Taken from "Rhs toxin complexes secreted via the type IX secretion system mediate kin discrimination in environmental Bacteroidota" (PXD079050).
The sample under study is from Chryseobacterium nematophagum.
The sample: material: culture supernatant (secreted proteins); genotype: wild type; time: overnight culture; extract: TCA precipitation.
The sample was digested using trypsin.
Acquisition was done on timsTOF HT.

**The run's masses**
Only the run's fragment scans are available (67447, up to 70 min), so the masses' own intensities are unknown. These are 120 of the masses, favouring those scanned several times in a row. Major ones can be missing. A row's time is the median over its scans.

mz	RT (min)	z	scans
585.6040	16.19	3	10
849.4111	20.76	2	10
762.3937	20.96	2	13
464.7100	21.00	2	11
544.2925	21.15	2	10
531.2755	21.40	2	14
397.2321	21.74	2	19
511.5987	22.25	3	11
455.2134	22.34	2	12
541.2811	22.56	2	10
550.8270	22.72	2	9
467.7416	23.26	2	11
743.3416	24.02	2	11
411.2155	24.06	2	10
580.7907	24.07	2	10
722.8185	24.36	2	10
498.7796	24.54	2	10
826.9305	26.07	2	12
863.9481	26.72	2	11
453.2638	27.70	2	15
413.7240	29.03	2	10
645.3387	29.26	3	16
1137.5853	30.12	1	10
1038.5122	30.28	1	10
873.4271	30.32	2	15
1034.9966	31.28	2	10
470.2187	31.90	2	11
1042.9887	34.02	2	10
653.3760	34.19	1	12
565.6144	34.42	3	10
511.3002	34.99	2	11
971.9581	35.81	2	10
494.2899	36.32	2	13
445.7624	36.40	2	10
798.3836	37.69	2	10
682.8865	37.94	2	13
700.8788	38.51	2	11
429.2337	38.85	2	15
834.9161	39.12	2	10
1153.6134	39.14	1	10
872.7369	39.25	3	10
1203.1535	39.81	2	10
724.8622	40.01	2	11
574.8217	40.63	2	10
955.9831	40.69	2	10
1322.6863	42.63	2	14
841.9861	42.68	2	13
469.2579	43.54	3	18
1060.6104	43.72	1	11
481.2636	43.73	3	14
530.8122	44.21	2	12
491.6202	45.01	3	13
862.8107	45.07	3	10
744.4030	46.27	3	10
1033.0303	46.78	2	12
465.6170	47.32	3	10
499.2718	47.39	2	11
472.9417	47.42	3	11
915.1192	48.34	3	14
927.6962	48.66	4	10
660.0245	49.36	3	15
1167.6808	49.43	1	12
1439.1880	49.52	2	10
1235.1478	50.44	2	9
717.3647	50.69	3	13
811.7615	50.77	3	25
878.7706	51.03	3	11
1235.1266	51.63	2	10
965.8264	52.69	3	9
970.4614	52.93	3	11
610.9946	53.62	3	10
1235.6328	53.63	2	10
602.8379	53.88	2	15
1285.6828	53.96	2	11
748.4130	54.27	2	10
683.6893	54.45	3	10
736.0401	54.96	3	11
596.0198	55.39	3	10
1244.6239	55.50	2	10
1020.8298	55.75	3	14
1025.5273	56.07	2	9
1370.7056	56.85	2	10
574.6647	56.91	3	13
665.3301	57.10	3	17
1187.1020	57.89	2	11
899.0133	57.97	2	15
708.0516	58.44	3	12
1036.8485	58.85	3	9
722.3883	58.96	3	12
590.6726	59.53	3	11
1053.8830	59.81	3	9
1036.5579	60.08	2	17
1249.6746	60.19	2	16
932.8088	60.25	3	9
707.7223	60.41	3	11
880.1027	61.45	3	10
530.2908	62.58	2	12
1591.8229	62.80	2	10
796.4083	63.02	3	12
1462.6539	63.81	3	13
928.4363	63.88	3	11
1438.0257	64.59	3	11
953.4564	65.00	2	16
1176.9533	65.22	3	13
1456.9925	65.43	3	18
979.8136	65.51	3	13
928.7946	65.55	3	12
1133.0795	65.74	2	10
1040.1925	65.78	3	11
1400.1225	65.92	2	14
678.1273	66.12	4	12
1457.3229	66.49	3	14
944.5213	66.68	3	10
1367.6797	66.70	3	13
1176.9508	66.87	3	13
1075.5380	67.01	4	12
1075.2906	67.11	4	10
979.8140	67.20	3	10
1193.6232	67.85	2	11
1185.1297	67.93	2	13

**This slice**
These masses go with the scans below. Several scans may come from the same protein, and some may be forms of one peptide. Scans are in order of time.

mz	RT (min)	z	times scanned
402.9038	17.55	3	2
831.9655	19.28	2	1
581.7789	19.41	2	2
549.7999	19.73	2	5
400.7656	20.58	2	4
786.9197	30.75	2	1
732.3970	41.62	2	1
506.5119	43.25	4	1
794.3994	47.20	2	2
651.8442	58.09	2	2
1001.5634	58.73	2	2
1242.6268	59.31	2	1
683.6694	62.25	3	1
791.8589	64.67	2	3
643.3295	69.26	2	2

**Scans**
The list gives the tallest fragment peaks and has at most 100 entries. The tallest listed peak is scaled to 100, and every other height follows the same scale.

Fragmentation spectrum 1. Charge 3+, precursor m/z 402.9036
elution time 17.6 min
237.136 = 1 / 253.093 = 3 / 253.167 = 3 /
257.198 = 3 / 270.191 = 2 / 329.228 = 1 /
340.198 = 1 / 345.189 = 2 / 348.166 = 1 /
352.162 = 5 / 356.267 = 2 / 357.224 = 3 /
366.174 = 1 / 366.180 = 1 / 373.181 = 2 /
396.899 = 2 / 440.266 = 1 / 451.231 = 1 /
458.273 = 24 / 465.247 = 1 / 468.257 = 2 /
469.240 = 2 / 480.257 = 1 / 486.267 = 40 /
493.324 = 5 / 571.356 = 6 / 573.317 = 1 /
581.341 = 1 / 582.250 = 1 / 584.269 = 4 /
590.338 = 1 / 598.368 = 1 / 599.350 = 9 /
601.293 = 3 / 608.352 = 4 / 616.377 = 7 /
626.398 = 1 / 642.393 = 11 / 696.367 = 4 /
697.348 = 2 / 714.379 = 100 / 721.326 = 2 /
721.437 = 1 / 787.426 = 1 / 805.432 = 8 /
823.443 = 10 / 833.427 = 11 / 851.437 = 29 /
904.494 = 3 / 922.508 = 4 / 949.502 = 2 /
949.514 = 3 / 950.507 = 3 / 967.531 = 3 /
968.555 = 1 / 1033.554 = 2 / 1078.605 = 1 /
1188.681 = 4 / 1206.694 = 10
Assignments: nothing assigned
Call: no confident match

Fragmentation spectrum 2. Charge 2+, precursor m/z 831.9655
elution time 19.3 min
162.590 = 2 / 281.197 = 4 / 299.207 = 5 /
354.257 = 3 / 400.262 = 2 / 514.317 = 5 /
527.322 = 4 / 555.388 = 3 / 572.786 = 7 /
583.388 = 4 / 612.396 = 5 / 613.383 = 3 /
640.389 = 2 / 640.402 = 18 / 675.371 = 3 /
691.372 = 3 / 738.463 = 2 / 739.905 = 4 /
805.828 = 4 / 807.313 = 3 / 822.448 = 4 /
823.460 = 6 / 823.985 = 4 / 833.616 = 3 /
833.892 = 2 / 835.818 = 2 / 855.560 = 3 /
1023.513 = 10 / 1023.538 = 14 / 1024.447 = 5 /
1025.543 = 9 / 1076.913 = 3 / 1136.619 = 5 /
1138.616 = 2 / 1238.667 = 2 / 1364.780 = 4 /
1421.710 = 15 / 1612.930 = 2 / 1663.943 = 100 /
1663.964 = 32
Assignments: b6 at 640.402; y9 at 1023.538; prec-NH3++ at 823.460; y10 at 1136.619; b3 at 299.207; b5 at 527.322; b3-H2O at 281.197
Call: GKIEVIPSKPHSSQR
Estimated probability: 60%
Protein: NADP-dependent malic enzyme (D1632_04765, A0A3M7LEH6), if the peptide is right

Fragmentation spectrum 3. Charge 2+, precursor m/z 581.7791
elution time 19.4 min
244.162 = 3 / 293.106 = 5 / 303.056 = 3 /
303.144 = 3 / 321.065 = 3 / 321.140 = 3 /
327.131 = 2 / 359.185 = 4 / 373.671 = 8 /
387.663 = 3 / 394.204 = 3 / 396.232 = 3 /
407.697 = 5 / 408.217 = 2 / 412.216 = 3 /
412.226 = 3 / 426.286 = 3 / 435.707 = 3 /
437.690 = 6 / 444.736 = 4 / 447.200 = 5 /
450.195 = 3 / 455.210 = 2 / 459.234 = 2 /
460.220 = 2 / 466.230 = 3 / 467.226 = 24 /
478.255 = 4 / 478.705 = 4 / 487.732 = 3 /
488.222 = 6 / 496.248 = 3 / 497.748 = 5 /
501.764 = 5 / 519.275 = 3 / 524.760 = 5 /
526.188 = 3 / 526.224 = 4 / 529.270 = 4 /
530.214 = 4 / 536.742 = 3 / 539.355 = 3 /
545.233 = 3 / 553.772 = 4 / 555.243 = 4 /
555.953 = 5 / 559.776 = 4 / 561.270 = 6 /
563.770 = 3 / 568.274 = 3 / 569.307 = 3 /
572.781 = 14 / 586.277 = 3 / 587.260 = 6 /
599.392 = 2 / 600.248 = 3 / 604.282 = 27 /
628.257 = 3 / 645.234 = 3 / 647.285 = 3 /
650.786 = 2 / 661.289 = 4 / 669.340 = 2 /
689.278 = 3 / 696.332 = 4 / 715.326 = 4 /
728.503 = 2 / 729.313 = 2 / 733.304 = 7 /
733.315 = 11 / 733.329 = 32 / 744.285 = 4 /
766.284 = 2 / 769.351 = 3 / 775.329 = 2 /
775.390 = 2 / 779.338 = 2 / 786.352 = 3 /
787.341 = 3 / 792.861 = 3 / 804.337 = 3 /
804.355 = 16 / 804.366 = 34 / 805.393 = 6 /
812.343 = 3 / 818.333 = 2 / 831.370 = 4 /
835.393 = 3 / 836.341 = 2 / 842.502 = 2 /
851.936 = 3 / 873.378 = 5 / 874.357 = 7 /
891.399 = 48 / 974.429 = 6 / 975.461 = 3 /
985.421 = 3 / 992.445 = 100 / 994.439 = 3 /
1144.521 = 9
Assignments: y8 at 992.445; y7 at 891.399; y6 at 804.366; y5 at 733.329; y4 at 604.282; y3 at 467.226; y8-H2O at 974.429; y4-NH3 at 587.260; y7-NH3++ at 437.690; y7-H2O at 873.378; b7 at 696.332; y6-NH3 at 787.341; y4-H2O at 586.277; y6-H2O at 786.352; y3-NH3 at 450.195; b5-H2O at 412.216
Call: GITSAEHYER
Estimated probability: 99%
Protein: NAD-dependent epimerase/dehydratase family protein (D1631_09135, A0A3M7TG56)

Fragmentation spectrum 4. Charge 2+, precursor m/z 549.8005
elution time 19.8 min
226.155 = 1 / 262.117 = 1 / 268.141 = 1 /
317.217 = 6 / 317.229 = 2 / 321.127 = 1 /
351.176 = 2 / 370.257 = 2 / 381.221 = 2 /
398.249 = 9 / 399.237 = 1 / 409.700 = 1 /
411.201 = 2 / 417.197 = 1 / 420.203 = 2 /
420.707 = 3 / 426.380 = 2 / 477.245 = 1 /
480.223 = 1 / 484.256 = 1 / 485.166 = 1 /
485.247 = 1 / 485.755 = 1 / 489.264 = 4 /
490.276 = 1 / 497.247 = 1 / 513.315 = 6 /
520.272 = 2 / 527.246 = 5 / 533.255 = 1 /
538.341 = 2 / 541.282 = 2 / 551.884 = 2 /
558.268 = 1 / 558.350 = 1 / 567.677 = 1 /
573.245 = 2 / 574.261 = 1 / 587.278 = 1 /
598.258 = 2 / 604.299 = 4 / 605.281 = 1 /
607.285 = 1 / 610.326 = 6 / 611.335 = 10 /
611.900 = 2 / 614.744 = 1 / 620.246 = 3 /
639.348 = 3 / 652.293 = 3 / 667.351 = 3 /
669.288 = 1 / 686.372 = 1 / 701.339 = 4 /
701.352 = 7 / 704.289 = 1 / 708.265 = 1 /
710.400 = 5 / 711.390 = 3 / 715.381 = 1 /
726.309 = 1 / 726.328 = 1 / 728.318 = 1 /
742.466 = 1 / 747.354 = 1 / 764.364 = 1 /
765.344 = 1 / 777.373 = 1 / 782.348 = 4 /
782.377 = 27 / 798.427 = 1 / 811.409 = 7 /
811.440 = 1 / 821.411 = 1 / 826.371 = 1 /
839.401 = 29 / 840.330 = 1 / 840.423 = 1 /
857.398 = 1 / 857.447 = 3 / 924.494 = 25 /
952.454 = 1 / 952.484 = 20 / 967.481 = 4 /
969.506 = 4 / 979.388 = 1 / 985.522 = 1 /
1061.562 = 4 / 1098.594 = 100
Assignments: nothing assigned
Call: unassigned

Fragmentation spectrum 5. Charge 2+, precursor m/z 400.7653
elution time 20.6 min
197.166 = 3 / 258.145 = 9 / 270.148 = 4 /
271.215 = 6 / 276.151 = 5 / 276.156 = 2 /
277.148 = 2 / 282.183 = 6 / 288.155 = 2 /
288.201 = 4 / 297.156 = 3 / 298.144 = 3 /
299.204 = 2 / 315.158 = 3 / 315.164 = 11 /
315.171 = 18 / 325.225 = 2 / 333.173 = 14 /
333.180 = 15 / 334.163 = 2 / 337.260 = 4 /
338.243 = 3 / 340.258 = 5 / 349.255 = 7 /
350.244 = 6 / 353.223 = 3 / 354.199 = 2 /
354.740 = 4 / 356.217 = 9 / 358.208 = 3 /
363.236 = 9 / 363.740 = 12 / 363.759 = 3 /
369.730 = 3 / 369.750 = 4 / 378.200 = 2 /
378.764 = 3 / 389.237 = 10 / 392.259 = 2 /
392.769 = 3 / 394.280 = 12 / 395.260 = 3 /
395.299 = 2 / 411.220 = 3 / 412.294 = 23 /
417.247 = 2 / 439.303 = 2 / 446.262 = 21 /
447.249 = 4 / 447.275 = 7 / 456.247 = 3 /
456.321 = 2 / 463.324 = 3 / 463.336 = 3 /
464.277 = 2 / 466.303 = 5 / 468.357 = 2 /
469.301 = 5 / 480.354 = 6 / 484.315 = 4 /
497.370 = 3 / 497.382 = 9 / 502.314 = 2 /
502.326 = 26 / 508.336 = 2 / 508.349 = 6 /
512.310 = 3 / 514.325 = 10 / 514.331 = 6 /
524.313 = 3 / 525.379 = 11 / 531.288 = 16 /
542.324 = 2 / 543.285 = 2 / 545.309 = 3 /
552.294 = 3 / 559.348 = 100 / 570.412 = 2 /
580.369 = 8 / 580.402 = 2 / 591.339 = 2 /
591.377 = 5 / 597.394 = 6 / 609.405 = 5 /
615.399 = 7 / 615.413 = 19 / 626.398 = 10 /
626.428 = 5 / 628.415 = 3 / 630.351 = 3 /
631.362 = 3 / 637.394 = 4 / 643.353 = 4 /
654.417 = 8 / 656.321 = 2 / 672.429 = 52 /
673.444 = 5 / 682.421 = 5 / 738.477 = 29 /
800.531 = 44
Assignments: y5 at 559.348; y6 at 672.429; prec at 800.531; b4 at 412.294; y4 at 446.262; b4-H2O at 394.280; b5 at 525.379; y3 at 389.237; a5 at 497.382; y2-H2O at 258.145; b6 at 654.417; b5-NH3 at 508.349; a6 at 626.428; b3-H2O at 337.260; b6-NH3 at 637.394; b3-NH3 at 338.243; b4-NH3 at 395.260; y5-NH3 at 542.324; y2 at 276.156; prec-NH3++ at 392.259
Call: KLLGLEK
Estimated probability: 99%
Protein: Phytanoyl-CoA dioxygenase (D1632_09630, A0A3M7LAR0)

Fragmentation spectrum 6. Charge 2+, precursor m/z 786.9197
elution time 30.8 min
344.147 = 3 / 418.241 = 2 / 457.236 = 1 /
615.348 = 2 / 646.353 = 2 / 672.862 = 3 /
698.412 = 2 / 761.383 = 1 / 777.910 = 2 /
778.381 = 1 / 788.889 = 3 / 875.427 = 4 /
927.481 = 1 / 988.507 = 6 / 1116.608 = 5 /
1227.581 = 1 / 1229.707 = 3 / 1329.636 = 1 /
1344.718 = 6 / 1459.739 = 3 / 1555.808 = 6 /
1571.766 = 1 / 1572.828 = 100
Assignments: prec at 1572.828; y8 at 988.507; y11 at 1344.718; y9 at 1116.608; y7 at 875.427; y11++ at 672.862; y12 at 1459.739; b3 at 344.147; y3 at 418.241; y5 at 646.353; b6 at 698.412; prec-H2O++ at 777.910; y10++ at 615.348; b8 at 927.481; y6 at 761.383; b4 at 457.236
Call: IDDLKLNDIDKDR
Estimated probability: 99%
Protein: DUF4136 domain-containing protein (D1632_07305, A0A3M7L9H9)

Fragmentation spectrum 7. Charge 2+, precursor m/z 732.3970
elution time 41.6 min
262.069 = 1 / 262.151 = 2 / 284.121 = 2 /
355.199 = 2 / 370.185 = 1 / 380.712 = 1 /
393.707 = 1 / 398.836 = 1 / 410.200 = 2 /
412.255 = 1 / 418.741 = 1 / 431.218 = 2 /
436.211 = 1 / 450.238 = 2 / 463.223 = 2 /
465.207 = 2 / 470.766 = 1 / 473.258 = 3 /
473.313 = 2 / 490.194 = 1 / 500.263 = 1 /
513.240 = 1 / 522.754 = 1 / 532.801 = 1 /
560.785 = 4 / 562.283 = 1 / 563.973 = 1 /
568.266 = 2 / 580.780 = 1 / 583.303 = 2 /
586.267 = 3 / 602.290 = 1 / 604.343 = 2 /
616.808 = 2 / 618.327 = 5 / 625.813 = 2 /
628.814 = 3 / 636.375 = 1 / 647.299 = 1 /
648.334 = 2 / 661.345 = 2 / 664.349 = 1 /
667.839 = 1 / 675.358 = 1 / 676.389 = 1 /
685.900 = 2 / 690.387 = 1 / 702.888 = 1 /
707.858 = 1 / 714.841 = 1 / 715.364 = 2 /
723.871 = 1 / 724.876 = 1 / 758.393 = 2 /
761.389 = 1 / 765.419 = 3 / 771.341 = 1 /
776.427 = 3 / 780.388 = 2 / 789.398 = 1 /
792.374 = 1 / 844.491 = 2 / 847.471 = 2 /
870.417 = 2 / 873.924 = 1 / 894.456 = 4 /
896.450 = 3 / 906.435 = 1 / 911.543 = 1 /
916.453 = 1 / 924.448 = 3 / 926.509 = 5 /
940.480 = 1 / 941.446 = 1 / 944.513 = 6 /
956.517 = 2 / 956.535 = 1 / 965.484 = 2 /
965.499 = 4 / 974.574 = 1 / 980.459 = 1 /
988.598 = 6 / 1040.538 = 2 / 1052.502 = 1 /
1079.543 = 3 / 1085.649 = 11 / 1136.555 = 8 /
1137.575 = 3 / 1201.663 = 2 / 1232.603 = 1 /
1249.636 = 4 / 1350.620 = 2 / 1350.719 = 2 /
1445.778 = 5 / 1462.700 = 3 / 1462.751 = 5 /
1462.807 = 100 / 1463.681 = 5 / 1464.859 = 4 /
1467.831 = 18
Assignments: y10 at 1136.555; y11 at 1249.636; y7 at 894.456; y8 at 965.499; y9 at 1079.543; y6 at 765.419; y12 at 1350.719; y4 at 473.313; y11-NH3++ at 616.808; y5 at 636.375; prec-NH3++ at 723.871; y11-NH3 at 1232.603
Call: ITLGNAEEYNVLK
Estimated probability: 90%
Protein: NADP-dependent malic enzyme (D1632_04765, A0A3M7LEH6)

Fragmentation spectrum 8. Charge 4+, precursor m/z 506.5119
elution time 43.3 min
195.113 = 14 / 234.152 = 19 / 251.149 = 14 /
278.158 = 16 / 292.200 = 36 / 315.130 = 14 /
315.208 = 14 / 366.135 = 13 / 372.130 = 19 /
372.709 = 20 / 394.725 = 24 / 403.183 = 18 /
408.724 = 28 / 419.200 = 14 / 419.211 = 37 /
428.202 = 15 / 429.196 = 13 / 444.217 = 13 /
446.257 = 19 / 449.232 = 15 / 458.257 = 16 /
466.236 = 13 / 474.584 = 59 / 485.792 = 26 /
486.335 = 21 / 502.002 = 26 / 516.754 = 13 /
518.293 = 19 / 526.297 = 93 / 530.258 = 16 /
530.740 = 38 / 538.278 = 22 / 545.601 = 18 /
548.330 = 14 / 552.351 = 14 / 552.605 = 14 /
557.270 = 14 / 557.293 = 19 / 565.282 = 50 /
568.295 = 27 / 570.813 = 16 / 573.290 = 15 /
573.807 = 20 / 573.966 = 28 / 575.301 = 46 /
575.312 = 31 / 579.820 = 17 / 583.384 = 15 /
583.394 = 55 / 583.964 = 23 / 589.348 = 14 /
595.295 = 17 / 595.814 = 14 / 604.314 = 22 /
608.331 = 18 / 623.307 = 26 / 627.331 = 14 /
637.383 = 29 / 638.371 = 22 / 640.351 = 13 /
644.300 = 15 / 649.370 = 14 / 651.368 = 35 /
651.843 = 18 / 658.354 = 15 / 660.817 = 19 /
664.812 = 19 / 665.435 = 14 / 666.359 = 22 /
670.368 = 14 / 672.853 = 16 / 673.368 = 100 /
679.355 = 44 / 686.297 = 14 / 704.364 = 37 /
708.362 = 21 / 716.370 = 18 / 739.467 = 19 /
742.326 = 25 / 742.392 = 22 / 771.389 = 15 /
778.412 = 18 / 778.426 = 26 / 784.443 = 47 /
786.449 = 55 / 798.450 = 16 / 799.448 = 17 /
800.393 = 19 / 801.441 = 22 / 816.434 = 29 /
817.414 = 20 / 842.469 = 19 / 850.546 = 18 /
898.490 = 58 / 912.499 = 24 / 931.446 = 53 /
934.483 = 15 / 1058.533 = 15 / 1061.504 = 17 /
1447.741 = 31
Assignments: b7 at 931.446; y5 at 575.301; b5 at 679.355; b8++ at 530.740; y6-H2O at 704.364; y14+++ at 573.966; prec-H2O++++ at 502.002; y9-NH3++ at 538.278; y10++ at 604.314; y5-H2O at 557.293; y4 at 446.257; b11-NH3++ at 716.370; b13+++ at 545.601; y11++ at 672.853; b3 at 419.200
Call: FRDFLHDEIKFEGLEK
Estimated probability: 99%
Protein: Riboflavin biosynthesis protein (D1632_11615, A0A3M7L6B6)

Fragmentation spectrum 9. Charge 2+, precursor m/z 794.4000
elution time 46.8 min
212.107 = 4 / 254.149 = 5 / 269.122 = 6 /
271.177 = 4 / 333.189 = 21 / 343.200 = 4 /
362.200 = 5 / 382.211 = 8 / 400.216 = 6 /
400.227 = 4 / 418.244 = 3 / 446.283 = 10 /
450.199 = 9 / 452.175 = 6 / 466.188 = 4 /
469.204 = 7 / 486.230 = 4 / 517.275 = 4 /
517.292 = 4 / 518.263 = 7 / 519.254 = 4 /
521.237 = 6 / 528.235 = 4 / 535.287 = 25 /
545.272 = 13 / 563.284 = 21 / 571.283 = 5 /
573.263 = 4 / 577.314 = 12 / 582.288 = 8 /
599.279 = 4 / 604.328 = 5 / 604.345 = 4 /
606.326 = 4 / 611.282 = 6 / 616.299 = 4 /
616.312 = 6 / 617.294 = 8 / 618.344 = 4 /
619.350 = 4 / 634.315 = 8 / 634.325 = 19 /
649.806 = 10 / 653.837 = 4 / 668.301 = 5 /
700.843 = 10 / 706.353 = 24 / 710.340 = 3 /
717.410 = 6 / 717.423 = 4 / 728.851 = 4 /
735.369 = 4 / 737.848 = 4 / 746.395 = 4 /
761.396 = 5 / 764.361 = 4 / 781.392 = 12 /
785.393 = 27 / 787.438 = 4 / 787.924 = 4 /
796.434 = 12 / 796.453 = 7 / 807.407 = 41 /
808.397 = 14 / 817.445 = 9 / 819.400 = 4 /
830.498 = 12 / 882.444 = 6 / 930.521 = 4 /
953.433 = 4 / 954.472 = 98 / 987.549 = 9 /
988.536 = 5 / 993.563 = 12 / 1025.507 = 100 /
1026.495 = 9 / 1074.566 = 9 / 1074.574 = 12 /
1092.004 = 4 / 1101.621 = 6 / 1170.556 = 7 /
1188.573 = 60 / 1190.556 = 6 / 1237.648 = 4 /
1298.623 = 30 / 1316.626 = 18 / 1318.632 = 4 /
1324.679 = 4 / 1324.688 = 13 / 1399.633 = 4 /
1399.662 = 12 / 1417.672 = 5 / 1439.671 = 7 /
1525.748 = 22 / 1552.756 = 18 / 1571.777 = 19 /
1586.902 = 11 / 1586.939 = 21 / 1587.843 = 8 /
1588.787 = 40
Assignments: y9 at 1025.507; y8 at 954.472; y10 at 1188.573; y7 at 807.407; y11-H2O at 1298.623; prec-H2O++ at 785.393; a5 at 535.287; y6 at 706.353; b5 at 563.284; y3 at 333.189; y11 at 1316.626; b5-H2O at 545.272; y5 at 577.314; b7 at 781.392; y12-H2O at 1399.662; y12-NH3++ at 700.843; y11-H2O++ at 649.806; int. GTQY at 450.199; b6-NH3 at 617.294; b4-H2O at 382.211; b6 at 634.315; y10-H2O at 1170.556; b8 at 882.444; b4 at 400.216; b6-H2O at 616.312; y12 at 1417.672; b3-H2O at 254.149; a6 at 606.326; y13++ at 737.848; y13-H2O++ at 728.851; b7-NH3 at 764.361
Call: LGTQYAFTEMISAR
Estimated probability: 99%
Protein: Aromatic hydrocarbon degradation protein (D1632_02810, A0A3M7LDW7)
Probable second peptide in the scan: TYSYSGLAQTVVDGK [z=2] - y6 at 618.344; y8 at 817.445; y9 at 930.521; y10 at 987.549; y11 at 1074.574; y12 at 1237.648; y13 at 1324.679

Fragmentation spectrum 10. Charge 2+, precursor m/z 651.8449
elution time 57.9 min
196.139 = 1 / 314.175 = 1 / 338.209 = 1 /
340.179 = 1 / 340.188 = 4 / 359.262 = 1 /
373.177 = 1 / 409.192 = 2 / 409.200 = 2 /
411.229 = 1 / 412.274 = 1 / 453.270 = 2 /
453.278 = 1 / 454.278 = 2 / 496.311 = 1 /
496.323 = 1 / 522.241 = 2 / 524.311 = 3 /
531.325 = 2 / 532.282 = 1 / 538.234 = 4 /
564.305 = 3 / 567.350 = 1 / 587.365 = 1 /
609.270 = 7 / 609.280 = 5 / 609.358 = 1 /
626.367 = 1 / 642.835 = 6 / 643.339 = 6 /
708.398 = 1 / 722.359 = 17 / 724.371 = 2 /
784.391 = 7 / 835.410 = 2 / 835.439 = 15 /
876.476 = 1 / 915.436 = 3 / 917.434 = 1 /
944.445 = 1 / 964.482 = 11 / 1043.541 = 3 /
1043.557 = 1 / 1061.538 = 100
Assignments: y9 at 1061.538; y6 at 722.359; y7 at 835.439; y8 at 964.482; y5 at 609.270; prec-NH3++ at 643.339; prec-H2O++ at 642.835; int. IPE at 340.188; y4 at 538.234; b5-NH3 at 564.305; y3 at 409.192; int. IPEI at 453.270; b8-H2O at 876.476
Call: QIPEILAEMMK
Estimated probability: 99%
Protein: DUF4136 domain-containing protein (D1632_07305, A0A3M7L9H9)

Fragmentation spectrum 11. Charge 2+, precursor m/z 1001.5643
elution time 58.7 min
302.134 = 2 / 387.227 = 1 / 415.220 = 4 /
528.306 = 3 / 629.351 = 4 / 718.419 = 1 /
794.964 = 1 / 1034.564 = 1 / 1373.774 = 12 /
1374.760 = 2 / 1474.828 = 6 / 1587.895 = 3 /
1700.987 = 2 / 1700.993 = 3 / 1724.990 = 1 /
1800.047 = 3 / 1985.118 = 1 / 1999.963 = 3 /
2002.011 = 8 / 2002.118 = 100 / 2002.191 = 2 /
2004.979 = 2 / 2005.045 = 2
Assignments: nothing assigned
Call: unknown

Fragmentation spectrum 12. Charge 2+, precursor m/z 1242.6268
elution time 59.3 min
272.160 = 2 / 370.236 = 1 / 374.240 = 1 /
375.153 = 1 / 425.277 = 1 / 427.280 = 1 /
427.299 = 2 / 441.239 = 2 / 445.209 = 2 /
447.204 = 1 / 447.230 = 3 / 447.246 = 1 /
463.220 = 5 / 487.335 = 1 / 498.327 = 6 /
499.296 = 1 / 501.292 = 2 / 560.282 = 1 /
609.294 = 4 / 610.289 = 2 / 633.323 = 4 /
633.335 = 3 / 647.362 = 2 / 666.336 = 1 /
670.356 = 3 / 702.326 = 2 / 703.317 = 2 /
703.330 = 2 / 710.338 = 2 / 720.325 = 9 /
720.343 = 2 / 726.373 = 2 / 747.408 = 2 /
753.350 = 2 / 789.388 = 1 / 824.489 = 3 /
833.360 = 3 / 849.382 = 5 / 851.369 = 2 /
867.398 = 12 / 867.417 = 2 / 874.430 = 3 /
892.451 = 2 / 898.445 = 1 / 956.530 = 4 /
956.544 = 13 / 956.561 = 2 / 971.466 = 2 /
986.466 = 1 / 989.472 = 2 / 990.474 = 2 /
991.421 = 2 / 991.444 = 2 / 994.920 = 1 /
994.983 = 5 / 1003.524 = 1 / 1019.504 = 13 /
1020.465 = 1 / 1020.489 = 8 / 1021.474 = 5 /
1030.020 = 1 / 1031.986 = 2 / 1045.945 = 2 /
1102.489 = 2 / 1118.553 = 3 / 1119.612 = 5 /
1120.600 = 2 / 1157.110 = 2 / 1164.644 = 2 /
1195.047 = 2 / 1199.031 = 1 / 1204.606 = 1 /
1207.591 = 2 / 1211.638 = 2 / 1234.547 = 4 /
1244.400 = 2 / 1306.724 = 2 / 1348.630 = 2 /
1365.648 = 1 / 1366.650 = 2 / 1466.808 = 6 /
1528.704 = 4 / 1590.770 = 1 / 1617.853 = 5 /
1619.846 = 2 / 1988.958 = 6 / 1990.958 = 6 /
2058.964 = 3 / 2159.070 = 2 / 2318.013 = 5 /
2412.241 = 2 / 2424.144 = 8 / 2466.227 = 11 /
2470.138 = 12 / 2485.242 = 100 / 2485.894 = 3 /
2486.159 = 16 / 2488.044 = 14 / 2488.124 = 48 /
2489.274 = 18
Assignments: y10 at 956.544; b8 at 867.398; b7 at 720.325; y16 at 1617.853; y11 at 1119.612; b8-H2O at 849.382; y5 at 463.220; y7 at 633.323; b14 at 1528.704; b13 isotope at 1366.650; b7-NH3 at 703.317; b5 at 445.209; b7-H2O at 702.326; y22++ at 1157.110; b13-NH3 at 1348.630; b13 at 1365.648
Call: NGTATFQFPSQSVYPLLGLDGSGK
Estimated probability: 90%
Protein: Aromatic hydrocarbon degradation protein (D1632_02810, A0A3M7LDW7)
Probable second peptide in the scan: TLIVAPQTAGC[+57.0215]VGVVPM[+15.9949]QC[+57.0215]LQVK [z=2] - y3 at 374.240; b5 at 498.327; b8 at 824.489; y8 at 1019.504; b15 at 1466.808

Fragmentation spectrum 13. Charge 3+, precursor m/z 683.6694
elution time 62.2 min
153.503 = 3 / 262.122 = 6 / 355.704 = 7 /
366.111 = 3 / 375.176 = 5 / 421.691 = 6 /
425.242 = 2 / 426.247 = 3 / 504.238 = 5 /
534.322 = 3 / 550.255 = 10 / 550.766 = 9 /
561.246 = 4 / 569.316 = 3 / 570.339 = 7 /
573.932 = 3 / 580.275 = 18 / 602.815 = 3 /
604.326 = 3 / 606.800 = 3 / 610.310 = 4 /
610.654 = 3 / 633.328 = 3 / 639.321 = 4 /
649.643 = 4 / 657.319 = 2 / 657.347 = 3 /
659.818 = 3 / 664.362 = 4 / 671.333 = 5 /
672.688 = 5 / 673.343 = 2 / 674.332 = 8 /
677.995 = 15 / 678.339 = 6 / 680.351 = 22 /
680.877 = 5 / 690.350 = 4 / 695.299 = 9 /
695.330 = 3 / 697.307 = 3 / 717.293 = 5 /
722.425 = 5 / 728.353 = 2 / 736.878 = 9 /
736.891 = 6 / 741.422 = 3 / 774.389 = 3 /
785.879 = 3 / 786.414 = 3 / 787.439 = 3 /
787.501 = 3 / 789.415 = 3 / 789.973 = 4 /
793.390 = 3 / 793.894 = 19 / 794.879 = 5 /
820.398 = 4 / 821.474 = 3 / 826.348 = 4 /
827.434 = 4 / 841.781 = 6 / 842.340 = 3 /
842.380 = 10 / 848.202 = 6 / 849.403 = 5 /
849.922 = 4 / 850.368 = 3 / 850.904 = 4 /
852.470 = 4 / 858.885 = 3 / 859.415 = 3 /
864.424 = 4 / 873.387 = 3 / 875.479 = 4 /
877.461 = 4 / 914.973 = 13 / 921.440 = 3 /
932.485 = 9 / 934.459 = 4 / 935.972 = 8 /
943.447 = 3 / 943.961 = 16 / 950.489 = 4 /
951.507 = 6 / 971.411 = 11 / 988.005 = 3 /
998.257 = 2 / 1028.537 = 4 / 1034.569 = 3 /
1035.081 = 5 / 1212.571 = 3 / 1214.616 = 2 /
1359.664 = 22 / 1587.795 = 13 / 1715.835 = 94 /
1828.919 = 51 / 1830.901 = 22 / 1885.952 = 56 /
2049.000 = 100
Assignments: prec at 2049.000; y13 at 1715.835; y15 at 1885.952; y14 at 1828.919; y10 at 1359.664; y12++ at 793.894; y4 at 580.275; prec-NH3+++ at 677.995; y14++ at 914.973; y7 at 971.411; y8++ at 550.255; y6 at 842.380; y5 at 695.299; y11++ at 736.878; b8-H2O at 932.485; y6++ at 421.691; y10-H2O++ at 671.333; y13-H2O++ at 849.403; b7-NH3 at 820.398; y14+++ at 610.310; b6 at 690.350; b14++ at 864.424; y15-H2O++ at 934.459; b8 at 950.489; b10++ at 604.326; y9++ at 606.800; y9 at 1212.571; y11-NH3++ at 728.353
Call: YGIENLFLKEFDEEFR
Estimated probability: 99%
Protein: Riboflavin biosynthesis protein (D1632_11615, A0A3M7L6B6)

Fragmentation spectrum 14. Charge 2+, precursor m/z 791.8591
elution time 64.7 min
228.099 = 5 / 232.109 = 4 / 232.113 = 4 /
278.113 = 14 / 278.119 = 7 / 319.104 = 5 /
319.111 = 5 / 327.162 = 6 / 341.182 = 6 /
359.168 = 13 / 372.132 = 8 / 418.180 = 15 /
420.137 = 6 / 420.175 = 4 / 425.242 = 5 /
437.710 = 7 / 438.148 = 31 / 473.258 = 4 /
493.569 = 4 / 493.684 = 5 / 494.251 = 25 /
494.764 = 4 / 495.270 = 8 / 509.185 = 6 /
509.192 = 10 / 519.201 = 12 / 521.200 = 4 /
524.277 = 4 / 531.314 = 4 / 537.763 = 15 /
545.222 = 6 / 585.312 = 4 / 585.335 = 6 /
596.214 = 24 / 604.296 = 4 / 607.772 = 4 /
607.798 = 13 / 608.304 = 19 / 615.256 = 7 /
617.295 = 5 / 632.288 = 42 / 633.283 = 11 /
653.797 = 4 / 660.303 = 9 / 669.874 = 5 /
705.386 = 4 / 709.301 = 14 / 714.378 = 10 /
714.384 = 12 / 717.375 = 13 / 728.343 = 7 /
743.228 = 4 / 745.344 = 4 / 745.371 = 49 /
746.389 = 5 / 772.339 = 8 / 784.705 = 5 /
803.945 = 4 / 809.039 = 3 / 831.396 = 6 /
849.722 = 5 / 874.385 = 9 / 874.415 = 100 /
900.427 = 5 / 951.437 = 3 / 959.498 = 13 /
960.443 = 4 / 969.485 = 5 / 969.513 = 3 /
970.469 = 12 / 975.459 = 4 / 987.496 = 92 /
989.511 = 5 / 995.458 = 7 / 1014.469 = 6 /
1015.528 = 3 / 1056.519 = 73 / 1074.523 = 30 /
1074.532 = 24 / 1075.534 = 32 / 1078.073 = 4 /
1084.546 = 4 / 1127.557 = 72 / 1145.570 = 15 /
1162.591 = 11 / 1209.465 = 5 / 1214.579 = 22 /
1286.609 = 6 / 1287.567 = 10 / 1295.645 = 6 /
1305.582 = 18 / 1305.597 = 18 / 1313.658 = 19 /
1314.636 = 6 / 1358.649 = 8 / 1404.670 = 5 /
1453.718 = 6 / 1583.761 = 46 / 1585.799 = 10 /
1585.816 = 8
Assignments: b7 at 874.415; b8 at 987.496; b9-H2O at 1056.519; b10-H2O at 1127.557; b6 at 745.371; b5 at 632.288; y3 at 438.148; y5 at 596.214; b9 at 1074.532; b11 at 1305.597; b10 at 1145.570; y6 at 709.301; a6 at 717.375; a8 at 959.498; b8-NH3 at 970.469; b4 at 519.201; int. PNFLLE at 714.384; b3 at 372.132; y2 at 278.119; b5-NH3 at 615.256; b6-NH3 at 728.343; y3-H2O at 420.137; y4 at 509.185; b12 at 1404.670; b8-H2O at 969.485; a5 at 604.296; y8 at 951.437
Call: C[+57.0215]PNFLLEISAC[+57.0215]VC[+57.0215]
Estimated probability: 95%
Protein: Bacteriocin (D1632_01455, A0A3M7LEZ4)

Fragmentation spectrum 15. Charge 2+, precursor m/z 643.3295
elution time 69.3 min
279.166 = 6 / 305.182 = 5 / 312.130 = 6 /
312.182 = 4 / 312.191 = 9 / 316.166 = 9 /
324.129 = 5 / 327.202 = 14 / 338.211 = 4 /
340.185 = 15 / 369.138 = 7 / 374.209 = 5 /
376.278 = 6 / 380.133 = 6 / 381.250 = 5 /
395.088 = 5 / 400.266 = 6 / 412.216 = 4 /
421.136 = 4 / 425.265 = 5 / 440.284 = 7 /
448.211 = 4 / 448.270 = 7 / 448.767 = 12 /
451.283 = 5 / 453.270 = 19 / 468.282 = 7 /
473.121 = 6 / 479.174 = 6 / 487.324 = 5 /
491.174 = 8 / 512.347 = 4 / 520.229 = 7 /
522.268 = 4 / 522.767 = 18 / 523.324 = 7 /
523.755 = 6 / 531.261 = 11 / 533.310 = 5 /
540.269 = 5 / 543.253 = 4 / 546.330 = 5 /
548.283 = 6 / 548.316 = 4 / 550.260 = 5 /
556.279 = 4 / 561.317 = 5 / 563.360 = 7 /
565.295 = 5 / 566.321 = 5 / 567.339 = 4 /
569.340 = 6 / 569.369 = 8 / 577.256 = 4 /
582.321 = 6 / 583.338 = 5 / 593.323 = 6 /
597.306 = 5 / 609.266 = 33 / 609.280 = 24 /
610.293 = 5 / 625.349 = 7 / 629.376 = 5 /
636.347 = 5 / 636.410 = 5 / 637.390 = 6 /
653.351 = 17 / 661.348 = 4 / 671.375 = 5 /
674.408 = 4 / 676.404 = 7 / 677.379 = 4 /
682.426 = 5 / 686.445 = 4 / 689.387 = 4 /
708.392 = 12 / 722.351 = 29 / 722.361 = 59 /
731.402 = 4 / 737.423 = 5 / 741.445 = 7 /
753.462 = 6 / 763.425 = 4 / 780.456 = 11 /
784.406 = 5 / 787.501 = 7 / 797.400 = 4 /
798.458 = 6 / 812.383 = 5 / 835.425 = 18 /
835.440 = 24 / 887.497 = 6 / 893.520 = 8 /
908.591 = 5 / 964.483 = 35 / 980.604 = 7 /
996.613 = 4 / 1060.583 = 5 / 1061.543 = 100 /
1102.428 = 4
Compared with scan 10, this peptide measures about 17.03 Da lighter. Recurring here: scan 10's y5, y6, y7, y8 and y9.
Assignments: y9 at 1061.543; y6 at 722.361; y8 at 964.483; y7 at 835.440; y5 at 609.280; int. IPEI at 453.270; y9-NH3++ at 522.767; int. PEILAE at 653.351; int. IPE at 340.185; y4-H2O at 520.229; y9-H2O++ at 522.268; b6 at 677.379; b7-NH3 at 731.402
Call: [-17.0265]-QIPEILAEMMK
Estimated probability: 99%
Protein: DUF4136 domain-containing protein (D1632_07305, A0A3M7L9H9)

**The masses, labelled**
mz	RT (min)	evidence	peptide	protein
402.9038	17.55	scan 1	not assigned	-
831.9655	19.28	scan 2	GKIEVIPSKPHSSQR (uncertain)	NADP-dependent malic enzyme (A0A3M7LEH6), if the peptide is right
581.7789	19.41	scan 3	GITSAEHYER	NAD-dependent epimerase/dehydratase family protein (A0A3M7TG56)
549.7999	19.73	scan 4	not assigned	-
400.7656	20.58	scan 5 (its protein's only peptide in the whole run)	KLLGLEK	Phytanoyl-CoA dioxygenase (A0A3M7LAR0) (rests on one peptide)
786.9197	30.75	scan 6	IDDLKLNDIDKDR	DUF4136 domain-containing protein (A0A3M7L9H9)
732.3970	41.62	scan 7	ITLGNAEEYNVLK	NADP-dependent malic enzyme (A0A3M7LEH6)
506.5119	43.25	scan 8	FRDFLHDEIKFEGLEK	Riboflavin biosynthesis protein (A0A3M7L6B6)
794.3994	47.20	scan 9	LGTQYAFTEMISAR	Aromatic hydrocarbon degradation protein (A0A3M7LDW7)
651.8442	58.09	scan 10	QIPEILAEMMK	DUF4136 domain-containing protein (A0A3M7L9H9)
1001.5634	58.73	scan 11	not assigned	-
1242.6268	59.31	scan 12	NGTATFQFPSQSVYPLLGLDGSGK	Aromatic hydrocarbon degradation protein (A0A3M7LDW7)
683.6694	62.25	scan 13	YGIENLFLKEFDEEFR	Riboflavin biosynthesis protein (A0A3M7L6B6)
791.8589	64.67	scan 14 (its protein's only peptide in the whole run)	C[+57.0215]PNFLLEISAC[+57.0215]VC[+57.0215]	Bacteriocin (A0A3M7LEZ4) (rests on one peptide)
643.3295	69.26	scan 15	[-17.0265]-QIPEILAEMMK	DUF4136 domain-containing protein (A0A3M7L9H9)

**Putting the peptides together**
- Scans 6, 10 and 15: 2 peptides of DUF4136 domain-containing protein (D1632_07305, A0A3M7L9H9). These scans cover residues 43-55 and 157-167 of its 174 residues.
- Scans 8 and 13: 2 peptides of Riboflavin biosynthesis protein (D1632_11615, A0A3M7L6B6). These scans cover residues 83-98 and 274-289 of its 306 residues.
- Scans 9 and 12: 2 peptides of Aromatic hydrocarbon degradation protein (D1632_02810, A0A3M7LDW7). These scans cover residues 221-244 and 318-331 of its 412 residues.